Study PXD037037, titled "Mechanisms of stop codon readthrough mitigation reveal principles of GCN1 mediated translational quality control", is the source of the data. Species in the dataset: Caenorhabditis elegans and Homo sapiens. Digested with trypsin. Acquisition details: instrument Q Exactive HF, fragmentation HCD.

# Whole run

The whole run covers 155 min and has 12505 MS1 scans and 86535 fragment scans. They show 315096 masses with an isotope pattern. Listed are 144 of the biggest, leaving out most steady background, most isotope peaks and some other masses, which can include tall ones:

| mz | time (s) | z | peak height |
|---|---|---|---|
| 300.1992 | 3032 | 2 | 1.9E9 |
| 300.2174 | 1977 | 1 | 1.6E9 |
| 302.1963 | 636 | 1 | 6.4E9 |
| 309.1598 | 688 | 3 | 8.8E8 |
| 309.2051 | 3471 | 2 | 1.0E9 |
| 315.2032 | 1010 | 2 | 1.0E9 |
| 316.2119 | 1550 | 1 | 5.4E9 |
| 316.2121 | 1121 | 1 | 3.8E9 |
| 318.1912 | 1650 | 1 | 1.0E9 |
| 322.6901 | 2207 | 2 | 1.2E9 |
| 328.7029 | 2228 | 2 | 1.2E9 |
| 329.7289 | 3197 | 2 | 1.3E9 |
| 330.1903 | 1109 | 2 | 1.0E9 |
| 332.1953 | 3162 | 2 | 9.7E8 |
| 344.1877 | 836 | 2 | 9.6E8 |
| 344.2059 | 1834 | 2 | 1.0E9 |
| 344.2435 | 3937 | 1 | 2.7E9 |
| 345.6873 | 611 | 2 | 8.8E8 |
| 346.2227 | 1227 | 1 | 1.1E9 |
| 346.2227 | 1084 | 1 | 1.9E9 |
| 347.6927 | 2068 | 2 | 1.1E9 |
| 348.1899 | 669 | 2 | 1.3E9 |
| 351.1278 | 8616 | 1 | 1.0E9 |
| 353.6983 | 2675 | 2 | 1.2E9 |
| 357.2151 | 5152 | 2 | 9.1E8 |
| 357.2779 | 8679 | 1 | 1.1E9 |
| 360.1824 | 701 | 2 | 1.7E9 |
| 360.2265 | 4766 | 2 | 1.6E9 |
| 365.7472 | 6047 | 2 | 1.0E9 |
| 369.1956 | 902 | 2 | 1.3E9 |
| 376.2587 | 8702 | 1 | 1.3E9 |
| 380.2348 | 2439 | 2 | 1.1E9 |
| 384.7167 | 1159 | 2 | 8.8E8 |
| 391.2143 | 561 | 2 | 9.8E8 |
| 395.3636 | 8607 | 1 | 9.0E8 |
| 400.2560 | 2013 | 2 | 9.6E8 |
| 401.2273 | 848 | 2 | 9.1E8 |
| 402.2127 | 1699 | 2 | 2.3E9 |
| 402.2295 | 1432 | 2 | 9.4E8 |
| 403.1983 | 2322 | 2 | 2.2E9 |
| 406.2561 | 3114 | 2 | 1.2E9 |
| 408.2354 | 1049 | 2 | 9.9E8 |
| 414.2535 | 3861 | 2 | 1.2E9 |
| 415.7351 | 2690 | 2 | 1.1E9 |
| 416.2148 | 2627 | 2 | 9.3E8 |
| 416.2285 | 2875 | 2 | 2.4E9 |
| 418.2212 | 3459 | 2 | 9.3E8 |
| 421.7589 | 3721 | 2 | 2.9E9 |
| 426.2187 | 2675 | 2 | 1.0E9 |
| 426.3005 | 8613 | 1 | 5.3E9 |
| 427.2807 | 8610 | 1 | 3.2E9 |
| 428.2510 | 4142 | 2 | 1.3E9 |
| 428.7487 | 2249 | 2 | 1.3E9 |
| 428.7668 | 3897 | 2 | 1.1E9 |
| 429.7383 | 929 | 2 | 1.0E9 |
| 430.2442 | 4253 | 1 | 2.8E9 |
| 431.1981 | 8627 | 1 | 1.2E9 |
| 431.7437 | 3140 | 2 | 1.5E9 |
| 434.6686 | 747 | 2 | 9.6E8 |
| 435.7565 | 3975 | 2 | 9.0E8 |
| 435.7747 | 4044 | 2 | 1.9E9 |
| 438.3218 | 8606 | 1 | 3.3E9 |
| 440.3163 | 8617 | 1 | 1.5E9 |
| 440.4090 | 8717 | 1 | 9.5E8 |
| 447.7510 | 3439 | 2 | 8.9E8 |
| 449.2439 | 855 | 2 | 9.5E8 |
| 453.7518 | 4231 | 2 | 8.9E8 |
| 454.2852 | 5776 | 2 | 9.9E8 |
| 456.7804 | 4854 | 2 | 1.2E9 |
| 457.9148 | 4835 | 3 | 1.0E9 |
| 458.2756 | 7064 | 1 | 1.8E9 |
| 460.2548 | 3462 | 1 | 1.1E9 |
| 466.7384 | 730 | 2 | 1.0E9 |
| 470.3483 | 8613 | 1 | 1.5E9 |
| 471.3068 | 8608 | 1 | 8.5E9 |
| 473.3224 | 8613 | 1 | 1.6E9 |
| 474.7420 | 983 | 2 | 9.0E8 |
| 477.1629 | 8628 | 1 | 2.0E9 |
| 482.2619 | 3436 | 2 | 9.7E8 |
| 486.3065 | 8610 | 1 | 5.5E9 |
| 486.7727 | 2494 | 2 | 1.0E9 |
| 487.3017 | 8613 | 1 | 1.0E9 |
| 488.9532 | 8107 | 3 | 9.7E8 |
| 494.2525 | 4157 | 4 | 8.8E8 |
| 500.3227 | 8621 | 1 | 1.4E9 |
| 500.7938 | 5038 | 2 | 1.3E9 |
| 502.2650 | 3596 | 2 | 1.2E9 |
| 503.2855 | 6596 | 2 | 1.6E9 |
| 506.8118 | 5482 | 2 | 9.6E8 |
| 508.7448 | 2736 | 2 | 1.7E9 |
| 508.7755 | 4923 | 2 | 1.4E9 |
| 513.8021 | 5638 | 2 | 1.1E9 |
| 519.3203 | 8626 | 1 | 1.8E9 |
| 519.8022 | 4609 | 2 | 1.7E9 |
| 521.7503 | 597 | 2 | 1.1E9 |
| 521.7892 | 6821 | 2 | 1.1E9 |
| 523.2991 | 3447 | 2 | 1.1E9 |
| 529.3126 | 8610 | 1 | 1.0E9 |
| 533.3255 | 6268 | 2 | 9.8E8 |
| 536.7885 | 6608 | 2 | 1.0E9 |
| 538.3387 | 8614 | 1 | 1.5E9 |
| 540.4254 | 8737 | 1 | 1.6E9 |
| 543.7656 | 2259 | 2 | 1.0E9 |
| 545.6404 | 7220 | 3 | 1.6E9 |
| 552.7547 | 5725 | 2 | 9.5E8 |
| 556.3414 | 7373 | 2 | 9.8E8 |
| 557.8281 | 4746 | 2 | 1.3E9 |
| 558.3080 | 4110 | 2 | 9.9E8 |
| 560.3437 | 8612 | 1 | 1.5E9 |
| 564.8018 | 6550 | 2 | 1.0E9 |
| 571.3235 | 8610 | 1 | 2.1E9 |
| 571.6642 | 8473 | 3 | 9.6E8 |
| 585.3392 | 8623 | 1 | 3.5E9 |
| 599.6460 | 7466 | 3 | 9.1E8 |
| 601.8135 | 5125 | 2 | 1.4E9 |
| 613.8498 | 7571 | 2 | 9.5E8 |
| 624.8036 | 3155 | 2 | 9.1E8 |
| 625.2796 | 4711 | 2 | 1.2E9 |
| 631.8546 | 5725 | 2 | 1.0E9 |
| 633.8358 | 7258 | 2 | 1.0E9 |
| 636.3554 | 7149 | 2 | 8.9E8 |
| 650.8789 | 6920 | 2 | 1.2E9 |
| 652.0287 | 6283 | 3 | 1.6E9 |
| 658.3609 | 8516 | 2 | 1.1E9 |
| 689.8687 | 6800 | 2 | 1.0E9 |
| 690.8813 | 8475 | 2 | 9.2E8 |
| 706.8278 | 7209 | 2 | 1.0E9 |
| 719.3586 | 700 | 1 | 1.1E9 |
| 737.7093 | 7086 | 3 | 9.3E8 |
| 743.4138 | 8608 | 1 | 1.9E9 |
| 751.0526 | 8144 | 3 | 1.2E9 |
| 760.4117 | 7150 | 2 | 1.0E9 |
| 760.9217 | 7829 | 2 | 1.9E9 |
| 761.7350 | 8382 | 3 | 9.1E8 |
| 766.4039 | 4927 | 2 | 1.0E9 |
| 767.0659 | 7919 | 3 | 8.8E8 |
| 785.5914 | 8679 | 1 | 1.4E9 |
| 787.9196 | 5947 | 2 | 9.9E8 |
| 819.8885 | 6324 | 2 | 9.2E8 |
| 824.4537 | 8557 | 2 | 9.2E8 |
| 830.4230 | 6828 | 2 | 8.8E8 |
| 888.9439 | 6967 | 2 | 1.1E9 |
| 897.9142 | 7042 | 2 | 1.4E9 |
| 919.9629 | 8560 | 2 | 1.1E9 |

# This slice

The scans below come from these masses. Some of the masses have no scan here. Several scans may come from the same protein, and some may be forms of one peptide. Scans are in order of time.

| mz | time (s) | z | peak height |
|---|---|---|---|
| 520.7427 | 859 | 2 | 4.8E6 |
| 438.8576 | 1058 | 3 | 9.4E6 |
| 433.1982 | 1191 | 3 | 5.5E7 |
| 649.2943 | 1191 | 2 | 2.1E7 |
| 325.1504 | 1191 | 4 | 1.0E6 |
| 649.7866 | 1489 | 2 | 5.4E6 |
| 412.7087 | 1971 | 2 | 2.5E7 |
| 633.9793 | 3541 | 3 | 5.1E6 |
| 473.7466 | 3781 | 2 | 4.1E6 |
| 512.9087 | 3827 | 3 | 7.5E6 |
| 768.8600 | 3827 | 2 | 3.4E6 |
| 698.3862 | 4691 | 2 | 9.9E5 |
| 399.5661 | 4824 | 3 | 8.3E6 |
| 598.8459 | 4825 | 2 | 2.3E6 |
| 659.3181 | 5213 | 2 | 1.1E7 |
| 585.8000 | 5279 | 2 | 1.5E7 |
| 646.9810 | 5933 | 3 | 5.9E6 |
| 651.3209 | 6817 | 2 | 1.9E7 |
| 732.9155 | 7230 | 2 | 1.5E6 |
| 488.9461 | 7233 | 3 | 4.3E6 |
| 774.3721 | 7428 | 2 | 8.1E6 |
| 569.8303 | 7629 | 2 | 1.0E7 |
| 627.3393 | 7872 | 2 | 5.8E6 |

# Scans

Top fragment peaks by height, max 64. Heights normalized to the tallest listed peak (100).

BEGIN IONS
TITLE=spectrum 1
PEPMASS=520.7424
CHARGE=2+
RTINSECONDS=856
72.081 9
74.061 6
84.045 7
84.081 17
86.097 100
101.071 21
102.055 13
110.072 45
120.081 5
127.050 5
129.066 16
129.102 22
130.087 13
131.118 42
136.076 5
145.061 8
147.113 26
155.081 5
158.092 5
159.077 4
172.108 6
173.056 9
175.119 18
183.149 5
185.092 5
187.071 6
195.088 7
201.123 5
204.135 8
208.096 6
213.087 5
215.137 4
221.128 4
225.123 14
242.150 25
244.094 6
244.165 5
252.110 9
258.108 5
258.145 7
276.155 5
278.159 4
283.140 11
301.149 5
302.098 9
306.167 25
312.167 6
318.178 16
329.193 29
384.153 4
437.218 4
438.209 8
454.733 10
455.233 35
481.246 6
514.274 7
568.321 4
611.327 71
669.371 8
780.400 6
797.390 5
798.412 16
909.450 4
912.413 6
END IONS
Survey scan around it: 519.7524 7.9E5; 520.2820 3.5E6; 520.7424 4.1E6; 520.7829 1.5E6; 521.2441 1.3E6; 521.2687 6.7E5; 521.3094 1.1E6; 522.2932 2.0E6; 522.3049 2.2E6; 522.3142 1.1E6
Peptide call: GAN(+0.98)GEPGQPGR
Match probability: 99%
Peak assignments: 84.045: imm. E-18 | 101.071: a2 | 102.055: imm. E | 129.066: b2 | 158.092: y1-17 | 175.119: y1 | 244.094: b3 | 283.140: int. PGQ | 302.098: int. N(+0.98)GE | 306.167: y6^2 | 312.167: y3-17 | 329.193: y3 | 514.274: y5 | 611.327: y6 | 797.390: y8 | 912.413: y9

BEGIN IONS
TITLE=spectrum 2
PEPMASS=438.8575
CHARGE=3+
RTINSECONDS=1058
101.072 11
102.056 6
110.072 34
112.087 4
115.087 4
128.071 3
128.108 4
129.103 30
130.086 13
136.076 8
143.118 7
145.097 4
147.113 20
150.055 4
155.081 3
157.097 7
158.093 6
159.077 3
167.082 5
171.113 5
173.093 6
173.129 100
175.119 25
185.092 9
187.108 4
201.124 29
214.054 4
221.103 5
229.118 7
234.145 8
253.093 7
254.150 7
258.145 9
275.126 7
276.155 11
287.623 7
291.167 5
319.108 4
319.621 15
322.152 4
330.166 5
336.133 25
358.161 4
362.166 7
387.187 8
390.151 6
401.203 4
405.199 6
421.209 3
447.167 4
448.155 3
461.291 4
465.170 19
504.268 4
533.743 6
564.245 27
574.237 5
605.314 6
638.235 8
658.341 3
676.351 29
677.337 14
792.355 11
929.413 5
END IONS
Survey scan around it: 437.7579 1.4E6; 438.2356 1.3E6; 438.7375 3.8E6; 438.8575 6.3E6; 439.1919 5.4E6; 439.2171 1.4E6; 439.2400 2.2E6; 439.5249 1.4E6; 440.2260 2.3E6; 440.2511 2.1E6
Peptide call: TM(+15.99)HHDIVEC(+57.02)R(+0.98)
Match probability: 25%
Peak assignments: 102.056: imm. E | 110.072: imm. H | 158.093: y1-18 | 159.077: y1-17 | 185.092: b2-64 | 319.108: y2-17 | 319.621: b5^2 | 322.152: b3-64 | 330.166: y5-18^2 | 336.133: y2 | 390.151: int. HHD | 447.167: y3-18 | 533.743: y8^2 | 564.245: y4 | 574.237: b5-64 | 638.235: b5 | 792.355: y6 | 929.413: y7

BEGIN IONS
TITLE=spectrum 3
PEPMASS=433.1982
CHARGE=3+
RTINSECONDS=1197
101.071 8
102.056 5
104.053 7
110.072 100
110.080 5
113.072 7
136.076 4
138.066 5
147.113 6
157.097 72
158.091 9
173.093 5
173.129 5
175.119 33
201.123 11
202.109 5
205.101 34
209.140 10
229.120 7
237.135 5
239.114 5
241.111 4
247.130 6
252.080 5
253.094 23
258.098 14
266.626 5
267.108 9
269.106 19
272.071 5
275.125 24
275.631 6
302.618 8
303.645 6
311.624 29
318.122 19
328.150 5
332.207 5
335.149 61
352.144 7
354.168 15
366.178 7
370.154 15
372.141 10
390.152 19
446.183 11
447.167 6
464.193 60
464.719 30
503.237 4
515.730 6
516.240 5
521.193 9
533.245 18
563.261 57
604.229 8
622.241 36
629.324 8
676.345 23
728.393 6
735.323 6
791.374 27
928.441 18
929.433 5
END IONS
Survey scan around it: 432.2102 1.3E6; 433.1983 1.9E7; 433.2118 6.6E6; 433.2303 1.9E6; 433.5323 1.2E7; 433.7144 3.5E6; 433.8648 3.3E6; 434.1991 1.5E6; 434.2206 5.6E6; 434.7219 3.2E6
Peptide call: TMHHDIVEC(+57.02)R
Match probability: 99%
Peak assignments: 102.056: imm. E | 104.053: imm. M | 110.072: imm. H | 158.091: y1-17 | 175.119: y1 | 201.123: int. DI-28 | 205.101: a2 | 229.120: int. DI | 241.111: int. MH-28 | 247.130: int. HH-28 | 253.094: int. HD | 269.106: int. MH | 275.125: int. HH | 302.618: b5-18^2 | 311.624: b5^2 | 318.122: y2-17 | 335.149: y2 | 352.144: b3-18 | 366.178: int. HDI | 370.154: b3 | 390.152: int. HHD | 446.183: y3-18 | 447.167: y3-17 | 464.193: y3 | 464.719: y7^2 | 503.237: int. HHDI | 521.193: int. MHHD | 533.245: y8^2 | 563.261: y4 | 604.229: b5-18 | 622.241: b5 | 676.345: y5 | 735.323: b6 | 791.374: y6 | 928.441: y7

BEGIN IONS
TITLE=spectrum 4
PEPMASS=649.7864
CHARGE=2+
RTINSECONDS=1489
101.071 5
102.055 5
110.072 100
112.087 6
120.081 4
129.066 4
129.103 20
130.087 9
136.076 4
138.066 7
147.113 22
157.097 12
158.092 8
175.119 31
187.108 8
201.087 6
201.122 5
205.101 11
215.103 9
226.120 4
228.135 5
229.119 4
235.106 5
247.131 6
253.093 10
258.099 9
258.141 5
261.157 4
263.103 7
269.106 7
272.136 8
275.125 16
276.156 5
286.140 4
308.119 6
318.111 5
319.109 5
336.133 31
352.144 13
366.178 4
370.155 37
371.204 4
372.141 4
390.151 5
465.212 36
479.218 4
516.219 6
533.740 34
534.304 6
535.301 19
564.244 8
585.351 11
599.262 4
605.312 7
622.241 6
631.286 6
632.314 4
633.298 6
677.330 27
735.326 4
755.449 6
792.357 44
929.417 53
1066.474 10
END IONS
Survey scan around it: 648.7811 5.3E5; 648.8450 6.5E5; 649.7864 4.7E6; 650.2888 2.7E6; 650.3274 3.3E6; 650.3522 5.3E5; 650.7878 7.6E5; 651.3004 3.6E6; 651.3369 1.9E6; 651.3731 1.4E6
Peptide call: no peptide assigned

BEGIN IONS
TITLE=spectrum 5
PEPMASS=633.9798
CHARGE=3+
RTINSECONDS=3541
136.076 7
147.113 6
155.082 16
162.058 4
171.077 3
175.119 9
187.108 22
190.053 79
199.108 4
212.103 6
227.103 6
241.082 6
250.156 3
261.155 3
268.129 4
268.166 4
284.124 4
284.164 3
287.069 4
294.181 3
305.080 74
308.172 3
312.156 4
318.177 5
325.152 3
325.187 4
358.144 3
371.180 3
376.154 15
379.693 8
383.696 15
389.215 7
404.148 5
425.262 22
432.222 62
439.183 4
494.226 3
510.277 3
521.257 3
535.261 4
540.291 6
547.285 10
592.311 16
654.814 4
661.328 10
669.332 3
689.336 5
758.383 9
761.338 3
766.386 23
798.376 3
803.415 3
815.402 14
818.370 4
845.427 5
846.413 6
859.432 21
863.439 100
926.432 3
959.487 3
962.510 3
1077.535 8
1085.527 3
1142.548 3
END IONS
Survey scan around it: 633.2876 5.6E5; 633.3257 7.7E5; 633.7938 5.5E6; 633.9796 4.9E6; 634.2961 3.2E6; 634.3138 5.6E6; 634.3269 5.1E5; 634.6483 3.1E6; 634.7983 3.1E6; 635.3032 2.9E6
Peptide call: GPLGPP(+15.99)GPP(+15.99)GPEGPNGTAGNK
Match probability: 65%
Peak assignments: 147.113: y1 | 155.082: b2 | 250.156: b3-18 | 261.155: y2 | 268.129: int. GPP(+15.99) | 268.166: b3 | 284.124: int. GPE | 318.177: y3 | 325.152: int. GPP(+15.99)G | 325.187: b4 | 371.180: y8-17^2 | 379.693: y8^2 | 389.215: y4 | 494.226: int. PP(+15.99)GPE | 521.257: y11^2 | 547.285: y6 | 592.311: b7 | 654.814: y14^2 | 661.328: y7 | 758.383: y8 | 798.376: y9-17 | 815.402: y9 | 859.432: b10 | 926.432: y10-18 | 1085.527: b12 | 1142.548: b13

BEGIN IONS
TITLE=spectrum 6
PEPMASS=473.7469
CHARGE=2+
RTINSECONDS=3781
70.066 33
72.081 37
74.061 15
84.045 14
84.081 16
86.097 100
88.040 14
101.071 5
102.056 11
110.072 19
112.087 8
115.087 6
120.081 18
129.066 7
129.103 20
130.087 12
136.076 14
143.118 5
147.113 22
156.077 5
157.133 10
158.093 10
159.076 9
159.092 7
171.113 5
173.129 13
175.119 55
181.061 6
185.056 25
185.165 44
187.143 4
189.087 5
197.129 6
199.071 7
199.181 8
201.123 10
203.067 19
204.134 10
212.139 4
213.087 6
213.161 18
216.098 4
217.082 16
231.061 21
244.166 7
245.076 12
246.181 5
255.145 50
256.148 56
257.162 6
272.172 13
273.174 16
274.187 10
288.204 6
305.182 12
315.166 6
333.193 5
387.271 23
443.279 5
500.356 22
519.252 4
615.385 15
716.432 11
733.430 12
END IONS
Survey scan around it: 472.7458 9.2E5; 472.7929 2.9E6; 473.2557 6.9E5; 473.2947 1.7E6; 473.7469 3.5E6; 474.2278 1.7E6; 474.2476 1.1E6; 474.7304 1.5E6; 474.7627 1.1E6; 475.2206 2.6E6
Peptide call: DDTDIIVR
Match probability: 99%
Peak assignments: 72.081: imm. V | 74.061: imm. T | 86.097: imm. L/I | 88.040: a1 | 112.087: imm. R-17 | 158.093: y1-17 | 175.119: y1 | 203.067: a2 | 231.061: b2 | 257.162: y2-17 | 274.187: y2 | 387.271: y3 | 500.356: y4 | 615.385: y5 | 716.432: y6

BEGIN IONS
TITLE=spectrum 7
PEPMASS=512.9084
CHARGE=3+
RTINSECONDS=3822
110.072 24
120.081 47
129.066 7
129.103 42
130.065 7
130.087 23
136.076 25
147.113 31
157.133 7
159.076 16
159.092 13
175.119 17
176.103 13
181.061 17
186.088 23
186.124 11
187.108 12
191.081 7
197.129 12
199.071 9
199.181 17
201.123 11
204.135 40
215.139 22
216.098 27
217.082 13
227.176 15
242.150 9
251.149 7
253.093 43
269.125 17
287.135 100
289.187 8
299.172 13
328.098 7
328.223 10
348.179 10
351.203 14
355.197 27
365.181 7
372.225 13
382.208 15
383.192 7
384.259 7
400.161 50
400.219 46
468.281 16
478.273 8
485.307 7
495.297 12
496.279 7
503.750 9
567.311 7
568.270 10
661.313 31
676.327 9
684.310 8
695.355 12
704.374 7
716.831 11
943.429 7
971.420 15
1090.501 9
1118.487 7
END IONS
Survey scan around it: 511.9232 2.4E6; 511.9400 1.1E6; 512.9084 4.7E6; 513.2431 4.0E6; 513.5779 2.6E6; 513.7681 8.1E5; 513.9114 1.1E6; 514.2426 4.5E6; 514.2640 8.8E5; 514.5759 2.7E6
Peptide call: SQWERPDESAFGK
Match probability: 99%
Peak assignments: 120.081: imm. F | 129.103: y1-18 | 130.087: y1-17 | 147.113: y1 | 159.092: imm. W | 176.103: y3^2 | 186.124: y2-18 | 187.108: y2-17 | 199.071: b2-17 | 204.135: y2 | 216.098: b2 | 351.203: y3 | 503.750: y9^2 | 568.270: y10^2 | 661.313: y11^2 | 716.831: y12-17^2

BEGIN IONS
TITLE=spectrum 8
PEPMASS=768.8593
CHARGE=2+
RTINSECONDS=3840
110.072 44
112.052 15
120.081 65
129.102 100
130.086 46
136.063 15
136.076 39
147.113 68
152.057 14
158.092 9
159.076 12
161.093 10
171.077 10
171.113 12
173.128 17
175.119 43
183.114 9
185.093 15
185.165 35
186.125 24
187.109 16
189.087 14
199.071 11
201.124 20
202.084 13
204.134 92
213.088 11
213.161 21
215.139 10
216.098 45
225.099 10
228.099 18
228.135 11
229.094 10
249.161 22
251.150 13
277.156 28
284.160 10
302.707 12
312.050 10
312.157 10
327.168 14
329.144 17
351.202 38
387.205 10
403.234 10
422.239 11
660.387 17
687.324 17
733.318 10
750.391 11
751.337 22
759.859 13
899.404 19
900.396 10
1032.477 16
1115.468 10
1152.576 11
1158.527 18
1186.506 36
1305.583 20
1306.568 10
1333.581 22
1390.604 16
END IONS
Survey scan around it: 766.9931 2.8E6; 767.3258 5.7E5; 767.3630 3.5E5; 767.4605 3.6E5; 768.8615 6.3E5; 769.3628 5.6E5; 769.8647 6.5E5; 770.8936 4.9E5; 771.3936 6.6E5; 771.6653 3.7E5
The same neutral mass as scan 7, at another charge and at about the same time. Recurring here: that scan's b2, y1, y2 and y3.
Peptide call: SQWERPDESAFGK
Match probability: 99%
Peak assignments: 120.081: imm. F | 129.102: y1-18 | 130.086: y1-17 | 147.113: y1 | 186.125: y2-18 | 187.109: y2-17 | 199.071: b2-17 | 204.134: y2 | 216.098: b2 | 351.202: y3 | 422.239: y4 | 687.324: b5 | 759.859: p-18^2 | 899.404: b7 | 1115.468: b9 | 1186.506: b10 | 1305.583: a11 | 1333.581: b11 | 1390.604: b12

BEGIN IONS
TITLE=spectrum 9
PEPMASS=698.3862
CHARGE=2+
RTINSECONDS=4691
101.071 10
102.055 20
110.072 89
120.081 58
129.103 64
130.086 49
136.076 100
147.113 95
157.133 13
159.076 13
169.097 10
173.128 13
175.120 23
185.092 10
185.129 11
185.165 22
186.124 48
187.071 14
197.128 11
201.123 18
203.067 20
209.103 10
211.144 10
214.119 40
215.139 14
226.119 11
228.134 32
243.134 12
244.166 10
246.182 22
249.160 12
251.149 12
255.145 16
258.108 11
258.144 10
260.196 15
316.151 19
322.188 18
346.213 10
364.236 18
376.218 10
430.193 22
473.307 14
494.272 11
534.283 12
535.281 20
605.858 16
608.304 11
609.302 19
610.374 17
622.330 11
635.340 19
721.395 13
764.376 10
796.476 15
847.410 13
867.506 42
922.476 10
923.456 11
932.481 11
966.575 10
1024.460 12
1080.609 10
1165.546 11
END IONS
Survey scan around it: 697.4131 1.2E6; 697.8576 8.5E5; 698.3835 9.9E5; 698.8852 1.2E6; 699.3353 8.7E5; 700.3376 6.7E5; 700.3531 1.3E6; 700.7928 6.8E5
Peptide call: SDINVASVHVQVK
Match probability: 99%
Peak assignments: 101.071: imm. Q | 110.072: imm. H | 129.103: y1-18 | 130.086: y1-17 | 147.113: y1 | 203.067: b2 | 246.182: y2 | 258.144: int. VAS | 316.151: b3 | 430.193: b4 | 473.307: y4 | 610.374: y5 | 796.476: y7 | 867.506: y8 | 923.456: b9 | 966.575: y9 | 1080.609: y10

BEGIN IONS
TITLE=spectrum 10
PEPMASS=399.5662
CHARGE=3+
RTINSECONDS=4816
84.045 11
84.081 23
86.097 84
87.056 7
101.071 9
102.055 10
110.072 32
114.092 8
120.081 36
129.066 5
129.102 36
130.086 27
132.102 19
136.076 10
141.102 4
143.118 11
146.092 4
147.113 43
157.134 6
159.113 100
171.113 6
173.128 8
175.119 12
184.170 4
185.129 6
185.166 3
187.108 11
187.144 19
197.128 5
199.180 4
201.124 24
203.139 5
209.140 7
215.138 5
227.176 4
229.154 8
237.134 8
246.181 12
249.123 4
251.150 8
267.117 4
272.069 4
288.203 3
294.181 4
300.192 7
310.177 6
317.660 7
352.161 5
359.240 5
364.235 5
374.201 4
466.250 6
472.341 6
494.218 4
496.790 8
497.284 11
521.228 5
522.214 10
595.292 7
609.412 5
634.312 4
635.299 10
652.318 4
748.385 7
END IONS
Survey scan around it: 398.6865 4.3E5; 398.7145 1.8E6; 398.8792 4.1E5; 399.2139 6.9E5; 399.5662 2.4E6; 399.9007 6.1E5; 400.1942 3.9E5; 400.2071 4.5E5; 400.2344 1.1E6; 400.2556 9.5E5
Peptide call: SVQC(+57.02)LHLLVK
Match probability: 99%
Peak assignments: 84.045: imm. Q-17 | 84.081: imm. K-17 | 86.097: imm. L/I | 101.071: imm. Q | 110.072: imm. H | 129.102: y1-18 | 130.086: y1-17 | 147.113: y1 | 159.113: a2 | 187.108: b2 | 199.180: int. LL-28 | 227.176: int. LL | 229.154: y2-17 | 246.181: y2 | 251.150: int. LH | 364.235: int. LHL | 497.284: y8-17^2 | 609.412: y5

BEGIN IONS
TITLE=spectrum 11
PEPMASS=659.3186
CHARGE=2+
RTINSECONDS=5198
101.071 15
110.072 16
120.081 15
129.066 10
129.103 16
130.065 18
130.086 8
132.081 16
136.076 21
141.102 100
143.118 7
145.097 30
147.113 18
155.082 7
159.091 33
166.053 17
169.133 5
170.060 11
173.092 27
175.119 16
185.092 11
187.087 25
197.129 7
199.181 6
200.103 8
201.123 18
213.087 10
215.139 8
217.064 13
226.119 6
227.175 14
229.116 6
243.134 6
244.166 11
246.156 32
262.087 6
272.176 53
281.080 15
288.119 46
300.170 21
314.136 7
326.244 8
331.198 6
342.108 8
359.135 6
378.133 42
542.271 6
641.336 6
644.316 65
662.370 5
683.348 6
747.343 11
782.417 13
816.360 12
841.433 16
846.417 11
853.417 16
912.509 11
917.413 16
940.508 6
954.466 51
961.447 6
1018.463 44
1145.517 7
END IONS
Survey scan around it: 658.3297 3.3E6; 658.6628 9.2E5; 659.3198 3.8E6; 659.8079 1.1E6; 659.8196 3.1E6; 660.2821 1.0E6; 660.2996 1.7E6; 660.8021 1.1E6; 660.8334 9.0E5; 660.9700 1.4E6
Peptide call: LWGDVNRVPDM(+15.99)
Match probability: 99%
Peak assignments: 159.091: imm. W | 166.053: y1 | 272.176: a2 | 281.080: y2 | 300.170: b2 | 314.136: y3-64 | 359.135: int. WGD | 378.133: y3 | 683.348: y6-64 | 747.343: y6 | 782.417: y7-64 | 841.433: b7 | 846.417: y7 | 912.509: a8 | 940.508: b8 | 954.466: y9-64 | 961.447: y8 | 1018.463: y9

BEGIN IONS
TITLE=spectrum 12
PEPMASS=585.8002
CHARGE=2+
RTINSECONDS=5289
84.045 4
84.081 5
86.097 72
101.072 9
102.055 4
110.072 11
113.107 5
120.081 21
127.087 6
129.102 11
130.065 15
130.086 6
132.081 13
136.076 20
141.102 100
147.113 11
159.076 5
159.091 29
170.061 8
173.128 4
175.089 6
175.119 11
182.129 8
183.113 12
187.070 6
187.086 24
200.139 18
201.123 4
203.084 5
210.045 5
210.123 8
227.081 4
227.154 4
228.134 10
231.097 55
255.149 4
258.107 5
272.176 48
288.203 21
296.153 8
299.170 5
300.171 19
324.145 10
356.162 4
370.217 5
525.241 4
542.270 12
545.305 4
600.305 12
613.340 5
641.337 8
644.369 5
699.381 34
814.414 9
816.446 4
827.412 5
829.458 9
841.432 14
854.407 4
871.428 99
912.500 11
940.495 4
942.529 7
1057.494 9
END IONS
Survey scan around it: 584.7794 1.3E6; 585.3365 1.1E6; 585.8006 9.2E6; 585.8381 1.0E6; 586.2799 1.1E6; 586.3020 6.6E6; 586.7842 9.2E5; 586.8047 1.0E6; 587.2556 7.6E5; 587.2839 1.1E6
Relative to scan 11, this peptide measures about 147.04 Da lighter. Recurring here: that scan's b2, b7 and b8. Shifted by that mass: scan 11's y3 to 231.097 (y2 here), y6 to 600.305 (y5 here), y7 to 699.381 (y6 here), y8 to 814.414 (y7 here), y9 to 871.428 (y8 here).
Peptide call: LWGDVNRVPD
Match probability: 99%
Peak assignments: 86.097: imm. L/I | 159.091: imm. W | 231.097: y2 | 272.176: a2 | 300.171: b2 | 370.217: int. VNR | 600.305: y5 | 699.381: y6 | 814.414: y7 | 841.432: b7 | 854.407: y8-17 | 871.428: y8 | 912.500: a8 | 940.495: b8 | 1057.494: y9

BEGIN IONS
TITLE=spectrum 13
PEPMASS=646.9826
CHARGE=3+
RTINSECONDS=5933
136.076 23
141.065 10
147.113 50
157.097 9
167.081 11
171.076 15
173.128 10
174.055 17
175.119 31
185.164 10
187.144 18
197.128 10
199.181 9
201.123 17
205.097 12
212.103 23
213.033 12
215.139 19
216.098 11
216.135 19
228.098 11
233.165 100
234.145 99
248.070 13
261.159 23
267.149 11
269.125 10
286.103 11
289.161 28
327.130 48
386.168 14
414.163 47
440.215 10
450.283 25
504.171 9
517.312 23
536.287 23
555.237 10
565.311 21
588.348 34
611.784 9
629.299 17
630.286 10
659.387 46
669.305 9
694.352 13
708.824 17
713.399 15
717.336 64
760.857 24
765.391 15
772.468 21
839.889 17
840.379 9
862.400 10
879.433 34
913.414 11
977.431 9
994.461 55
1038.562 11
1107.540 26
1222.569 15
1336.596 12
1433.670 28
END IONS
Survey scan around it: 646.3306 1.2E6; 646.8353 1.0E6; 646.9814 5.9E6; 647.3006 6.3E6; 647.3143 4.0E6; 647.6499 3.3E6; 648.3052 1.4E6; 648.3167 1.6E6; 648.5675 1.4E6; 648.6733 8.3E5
Peptide call: IFGTSPNDIDNAEDRFK
Match probability: 99%
Peak assignments: 147.113: y1 | 205.097: int. FG | 212.103: int. PN | 233.165: a2 | 261.159: b2 | 327.130: int. PND | 414.163: int. SPND | 440.215: y7^2 | 450.283: y3 | 565.311: y4 | 611.784: y10^2 | 694.352: y5 | 708.824: y12-17^2 | 717.336: y12^2 | 760.857: y13^2 | 765.391: y6 | 839.889: y15^2 | 862.400: y7-17 | 879.433: y7 | 913.414: y16^2 | 977.431: y8-17 | 994.461: y8 | 1107.540: y9 | 1222.569: y10 | 1336.596: y11 | 1433.670: y12

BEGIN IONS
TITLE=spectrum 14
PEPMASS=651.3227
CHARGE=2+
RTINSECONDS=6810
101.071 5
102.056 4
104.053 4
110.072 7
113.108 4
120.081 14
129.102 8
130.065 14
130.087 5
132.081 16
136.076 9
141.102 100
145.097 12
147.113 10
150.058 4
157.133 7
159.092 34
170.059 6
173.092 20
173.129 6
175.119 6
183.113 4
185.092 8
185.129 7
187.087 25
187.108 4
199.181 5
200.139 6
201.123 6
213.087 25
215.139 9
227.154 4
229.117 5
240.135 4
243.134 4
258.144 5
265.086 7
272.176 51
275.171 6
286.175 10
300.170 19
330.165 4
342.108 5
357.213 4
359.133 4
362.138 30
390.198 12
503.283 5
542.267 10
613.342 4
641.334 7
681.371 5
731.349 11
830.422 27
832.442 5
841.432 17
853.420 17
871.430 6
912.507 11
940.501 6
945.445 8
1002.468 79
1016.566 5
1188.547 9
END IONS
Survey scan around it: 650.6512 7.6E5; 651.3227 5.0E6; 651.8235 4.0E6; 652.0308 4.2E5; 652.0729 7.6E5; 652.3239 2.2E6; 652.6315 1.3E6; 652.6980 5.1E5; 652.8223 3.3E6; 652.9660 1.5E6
Relative to scan 11, the neutral mass is about 15.99 Da lighter. Recurring here: scan 11's b2, b7 and b8. Moved by the same mass: scan 11's y1 to 150.058, y2 to 265.086, y3 to 362.138, y6 to 731.349, y7 to 830.422.
Peptide call: LWGDVNRVPDM
Match probability: 99%
Peak assignments: 104.053: imm. M | 150.058: y1 | 159.092: imm. W | 265.086: y2 | 272.176: a2 | 300.170: b2 | 359.133: int. WGD | 362.138: y3 | 731.349: y6 | 830.422: y7 | 841.432: b7 | 912.507: a8 | 940.501: b8 | 945.445: y8 | 1002.468: y9 | 1188.547: y10

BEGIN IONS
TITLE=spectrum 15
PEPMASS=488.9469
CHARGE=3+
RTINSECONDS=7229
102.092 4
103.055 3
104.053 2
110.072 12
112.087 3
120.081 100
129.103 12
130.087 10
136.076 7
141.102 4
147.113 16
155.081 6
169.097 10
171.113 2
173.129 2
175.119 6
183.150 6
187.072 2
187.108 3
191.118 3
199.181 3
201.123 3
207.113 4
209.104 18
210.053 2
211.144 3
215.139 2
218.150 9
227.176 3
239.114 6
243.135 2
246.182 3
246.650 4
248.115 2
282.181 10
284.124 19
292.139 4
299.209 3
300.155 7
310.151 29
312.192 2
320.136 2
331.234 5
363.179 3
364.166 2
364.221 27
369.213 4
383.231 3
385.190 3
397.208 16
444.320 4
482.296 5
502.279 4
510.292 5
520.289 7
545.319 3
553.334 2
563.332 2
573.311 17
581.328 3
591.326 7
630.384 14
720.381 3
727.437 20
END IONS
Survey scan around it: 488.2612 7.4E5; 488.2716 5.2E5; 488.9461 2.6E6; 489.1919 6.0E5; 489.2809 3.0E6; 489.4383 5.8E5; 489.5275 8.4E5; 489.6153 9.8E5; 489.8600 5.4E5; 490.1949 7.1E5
Peptide call: AHTPIAFPGELLAK
Match probability: 99%
Peak assignments: 110.072: imm. H | 120.081: imm. F | 129.103: y1-18 | 130.087: y1-17 | 147.113: y1 | 155.081: int. PG | 183.150: int. PI-28 | 187.072: int. GE | 199.181: int. LL-28 | 201.123: y2-17 | 209.104: b2 | 211.144: int. PI | 215.139: int. EL-28 | 218.150: y2 | 227.176: int. LL | 239.114: int. HT | 243.135: int. EL | 282.181: int. PIA | 284.124: int. PGE | 292.139: b3-18 | 300.155: int. GEL | 310.151: b3 | 312.192: int. TPI | 331.234: y3 | 364.221: y7^2 | 383.231: int. TPIA | 397.208: int. PGEL | 444.320: y4 | 502.279: b5-18 | 510.292: int. PGELL | 520.289: b5 | 563.332: a6 | 573.311: b6-18 | 581.328: int. PGELLA | 591.326: b6 | 630.384: y6 | 720.381: b7-18 | 727.437: y7

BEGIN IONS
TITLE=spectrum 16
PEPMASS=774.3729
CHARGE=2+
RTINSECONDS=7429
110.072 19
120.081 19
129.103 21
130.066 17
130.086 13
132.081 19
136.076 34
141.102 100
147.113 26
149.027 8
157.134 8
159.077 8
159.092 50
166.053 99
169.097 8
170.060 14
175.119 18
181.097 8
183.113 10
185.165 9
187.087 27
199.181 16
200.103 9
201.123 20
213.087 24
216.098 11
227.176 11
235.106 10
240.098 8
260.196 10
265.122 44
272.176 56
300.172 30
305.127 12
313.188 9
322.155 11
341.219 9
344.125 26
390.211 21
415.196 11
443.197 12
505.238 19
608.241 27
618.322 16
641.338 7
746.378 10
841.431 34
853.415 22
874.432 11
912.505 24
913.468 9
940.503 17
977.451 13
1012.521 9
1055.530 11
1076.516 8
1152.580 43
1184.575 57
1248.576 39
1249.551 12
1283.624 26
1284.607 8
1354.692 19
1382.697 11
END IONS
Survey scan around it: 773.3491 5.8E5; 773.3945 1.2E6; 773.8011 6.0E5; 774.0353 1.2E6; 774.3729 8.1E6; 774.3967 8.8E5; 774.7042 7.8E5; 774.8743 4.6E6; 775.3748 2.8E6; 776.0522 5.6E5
Against scan 11, this peptide measures about 230.11 Da heavier. Shared peaks include that scan's b2, b7, b8 and y1. Moved by the same mass: scan 11's y3 to 608.241 (y5 here), y6 to 977.451 (y8 here), y7 to 1076.516 (y9 here), y9 to 1248.576 (y11 here).
Peptide call: LWGDVNRVPDMVM(+15.99)
Match probability: 99%
Peak assignments: 159.092: imm. W | 166.053: y1 | 201.123: y2-64 | 265.122: y2 | 272.176: a2 | 300.172: b2 | 344.125: int. PDM | 443.197: int. VPDM | 608.241: y5 | 841.431: b7 | 912.505: a8 | 940.503: b8 | 977.451: y8 | 1012.521: y9-64 | 1076.516: y9 | 1152.580: b10 | 1184.575: y11-64 | 1248.576: y11 | 1283.624: b11 | 1354.692: a12 | 1382.697: b12

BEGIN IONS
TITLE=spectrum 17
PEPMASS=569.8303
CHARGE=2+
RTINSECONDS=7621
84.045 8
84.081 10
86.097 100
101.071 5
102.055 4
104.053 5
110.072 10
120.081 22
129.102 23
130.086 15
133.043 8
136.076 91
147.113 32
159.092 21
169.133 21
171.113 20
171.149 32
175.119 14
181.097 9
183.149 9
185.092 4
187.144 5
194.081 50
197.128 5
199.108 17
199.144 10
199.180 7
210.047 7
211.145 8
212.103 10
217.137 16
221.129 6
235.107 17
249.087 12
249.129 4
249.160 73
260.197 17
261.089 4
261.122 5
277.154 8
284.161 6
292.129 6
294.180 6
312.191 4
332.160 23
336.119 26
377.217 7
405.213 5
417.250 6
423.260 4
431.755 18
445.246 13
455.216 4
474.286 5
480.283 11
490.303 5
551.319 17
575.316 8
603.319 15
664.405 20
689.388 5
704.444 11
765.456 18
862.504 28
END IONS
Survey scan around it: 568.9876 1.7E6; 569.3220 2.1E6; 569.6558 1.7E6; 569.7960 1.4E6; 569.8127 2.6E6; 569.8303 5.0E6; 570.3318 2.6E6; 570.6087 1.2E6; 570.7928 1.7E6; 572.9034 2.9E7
Peptide call: YIPTLAGYLK
Match probability: 99%
Peak assignments: 84.081: imm. K-17 | 86.097: imm. L/I | 129.102: y1-18 | 130.086: y1-17 | 136.076: imm. Y | 147.113: y1 | 171.113: int. PT-28 | 181.097: int. PT-18 | 183.149: int. IP-28 | 199.108: int. PT | 211.145: int. IP | 249.160: a2 | 260.197: y2 | 277.154: b2 | 292.129: int. AGY | 294.180: int. IPT-18 | 312.191: int. IPT | 405.213: int. LAGY | 423.260: y3 | 431.755: y8^2 | 480.283: y4 | 551.319: y5 | 664.405: y6 | 765.456: y7 | 862.504: y8

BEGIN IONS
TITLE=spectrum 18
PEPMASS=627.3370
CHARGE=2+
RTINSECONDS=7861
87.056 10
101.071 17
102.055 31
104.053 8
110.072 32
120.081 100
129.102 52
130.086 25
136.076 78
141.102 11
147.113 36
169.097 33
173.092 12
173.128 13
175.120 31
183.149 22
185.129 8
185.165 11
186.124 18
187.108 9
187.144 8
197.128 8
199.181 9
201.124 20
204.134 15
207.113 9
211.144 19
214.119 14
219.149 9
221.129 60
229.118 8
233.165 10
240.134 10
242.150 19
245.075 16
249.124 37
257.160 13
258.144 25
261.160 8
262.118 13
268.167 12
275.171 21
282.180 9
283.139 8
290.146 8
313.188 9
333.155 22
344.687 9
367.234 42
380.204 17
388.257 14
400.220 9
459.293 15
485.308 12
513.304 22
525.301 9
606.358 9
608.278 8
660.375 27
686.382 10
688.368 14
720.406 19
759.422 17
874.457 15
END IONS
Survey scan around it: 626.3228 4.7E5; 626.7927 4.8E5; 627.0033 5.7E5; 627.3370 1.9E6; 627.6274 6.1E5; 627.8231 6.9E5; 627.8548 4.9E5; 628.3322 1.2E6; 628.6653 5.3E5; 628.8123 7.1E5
Peptide call: TFIQALEM(+15.99)VGK as its M+1 isotope
Match probability: 45%
Peak assignments: 101.071: imm. Q | 102.055: imm. E | 104.053: imm. M | 120.081: imm. F | 129.102: y1-18 | 130.086: y1-17 | 147.113: y1 | 186.124: y2-18 | 187.108: y2-17 | 204.134: y2 | 221.129: a2 | 249.124: b2 | 258.144: y5-64^2 | 290.146: y5^2 | 313.188: int. IQA

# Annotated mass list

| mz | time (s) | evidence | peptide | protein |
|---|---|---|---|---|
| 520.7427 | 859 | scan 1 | GAN(+0.98)GEPGQPGR | col-119 |
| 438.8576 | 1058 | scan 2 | TM(+15.99)HHDIVEC(+57.02)R(+0.98) (only a guess) | col-119, if the peptide is right |
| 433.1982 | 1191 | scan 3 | TMHHDIVEC(+57.02)R | col-119 |
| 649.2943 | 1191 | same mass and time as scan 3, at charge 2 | TMHHDIVEC(+57.02)R | col-119 |
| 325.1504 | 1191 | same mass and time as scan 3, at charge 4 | TMHHDIVEC(+57.02)R | col-119 |
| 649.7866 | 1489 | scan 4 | unknown | - |
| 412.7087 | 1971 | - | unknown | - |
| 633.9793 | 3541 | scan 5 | GPLGPP(+15.99)GPP(+15.99)GPEGPNGTAGNK (uncertain) | col-119, if the peptide is right |
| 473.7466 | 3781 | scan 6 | DDTDIIVR | syx-16 |
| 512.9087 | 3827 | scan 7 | SQWERPDESAFGK | pinn-1 |
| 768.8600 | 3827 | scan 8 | SQWERPDESAFGK | pinn-1 |
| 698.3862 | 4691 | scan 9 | SDINVASVHVQVK | slc-30a5 |
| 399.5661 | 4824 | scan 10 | SVQC(+57.02)LHLLVK | pinn-1 |
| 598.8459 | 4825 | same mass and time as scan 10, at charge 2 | SVQC(+57.02)LHLLVK | pinn-1 |
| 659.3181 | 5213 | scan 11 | LWGDVNRVPDM(+15.99) | col-119 |
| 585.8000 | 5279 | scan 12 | LWGDVNRVPD | col-119 |
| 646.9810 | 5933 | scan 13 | IFGTSPNDIDNAEDRFK | pyr-1 |
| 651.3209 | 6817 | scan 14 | LWGDVNRVPDM | col-119 |
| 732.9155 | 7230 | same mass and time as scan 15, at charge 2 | AHTPIAFPGELLAK | pyr-1 |
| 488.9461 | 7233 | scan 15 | AHTPIAFPGELLAK | pyr-1 |
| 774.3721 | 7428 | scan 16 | LWGDVNRVPDMVM(+15.99) | col-119 |
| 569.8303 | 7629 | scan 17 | YIPTLAGYLK | ctsa-2 |
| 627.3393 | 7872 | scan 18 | TFIQALEM(+15.99)VGK as its M+1 isotope (only a guess) | pyr-1, if the peptide is right |

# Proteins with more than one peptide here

- Scans 1, 3, 11, 12, 14 and 16: 5 peptides of Nematode cuticle collagen N-terminal domain-containing protein (col-119, Q18799). These scans cover residues 45-54, 60-72 and 239-249 of its 289 residues. Scans 2 and 5 may belong here too.
- Scans 7, 8 and 10: 2 peptides of Peptidyl-prolyl cis-trans isomerase (pinn-1, Q9N492). These scans cover residues 31-43 and 49-58 of its 161 residues.
- Scans 13 and 15: 2 peptides of Multifunctional protein pyr-1 (pyr-1, Q18990). These scans cover residues 1036-1052 and 1864-1877 of its 2198 residues. Scan 18 may belong here too.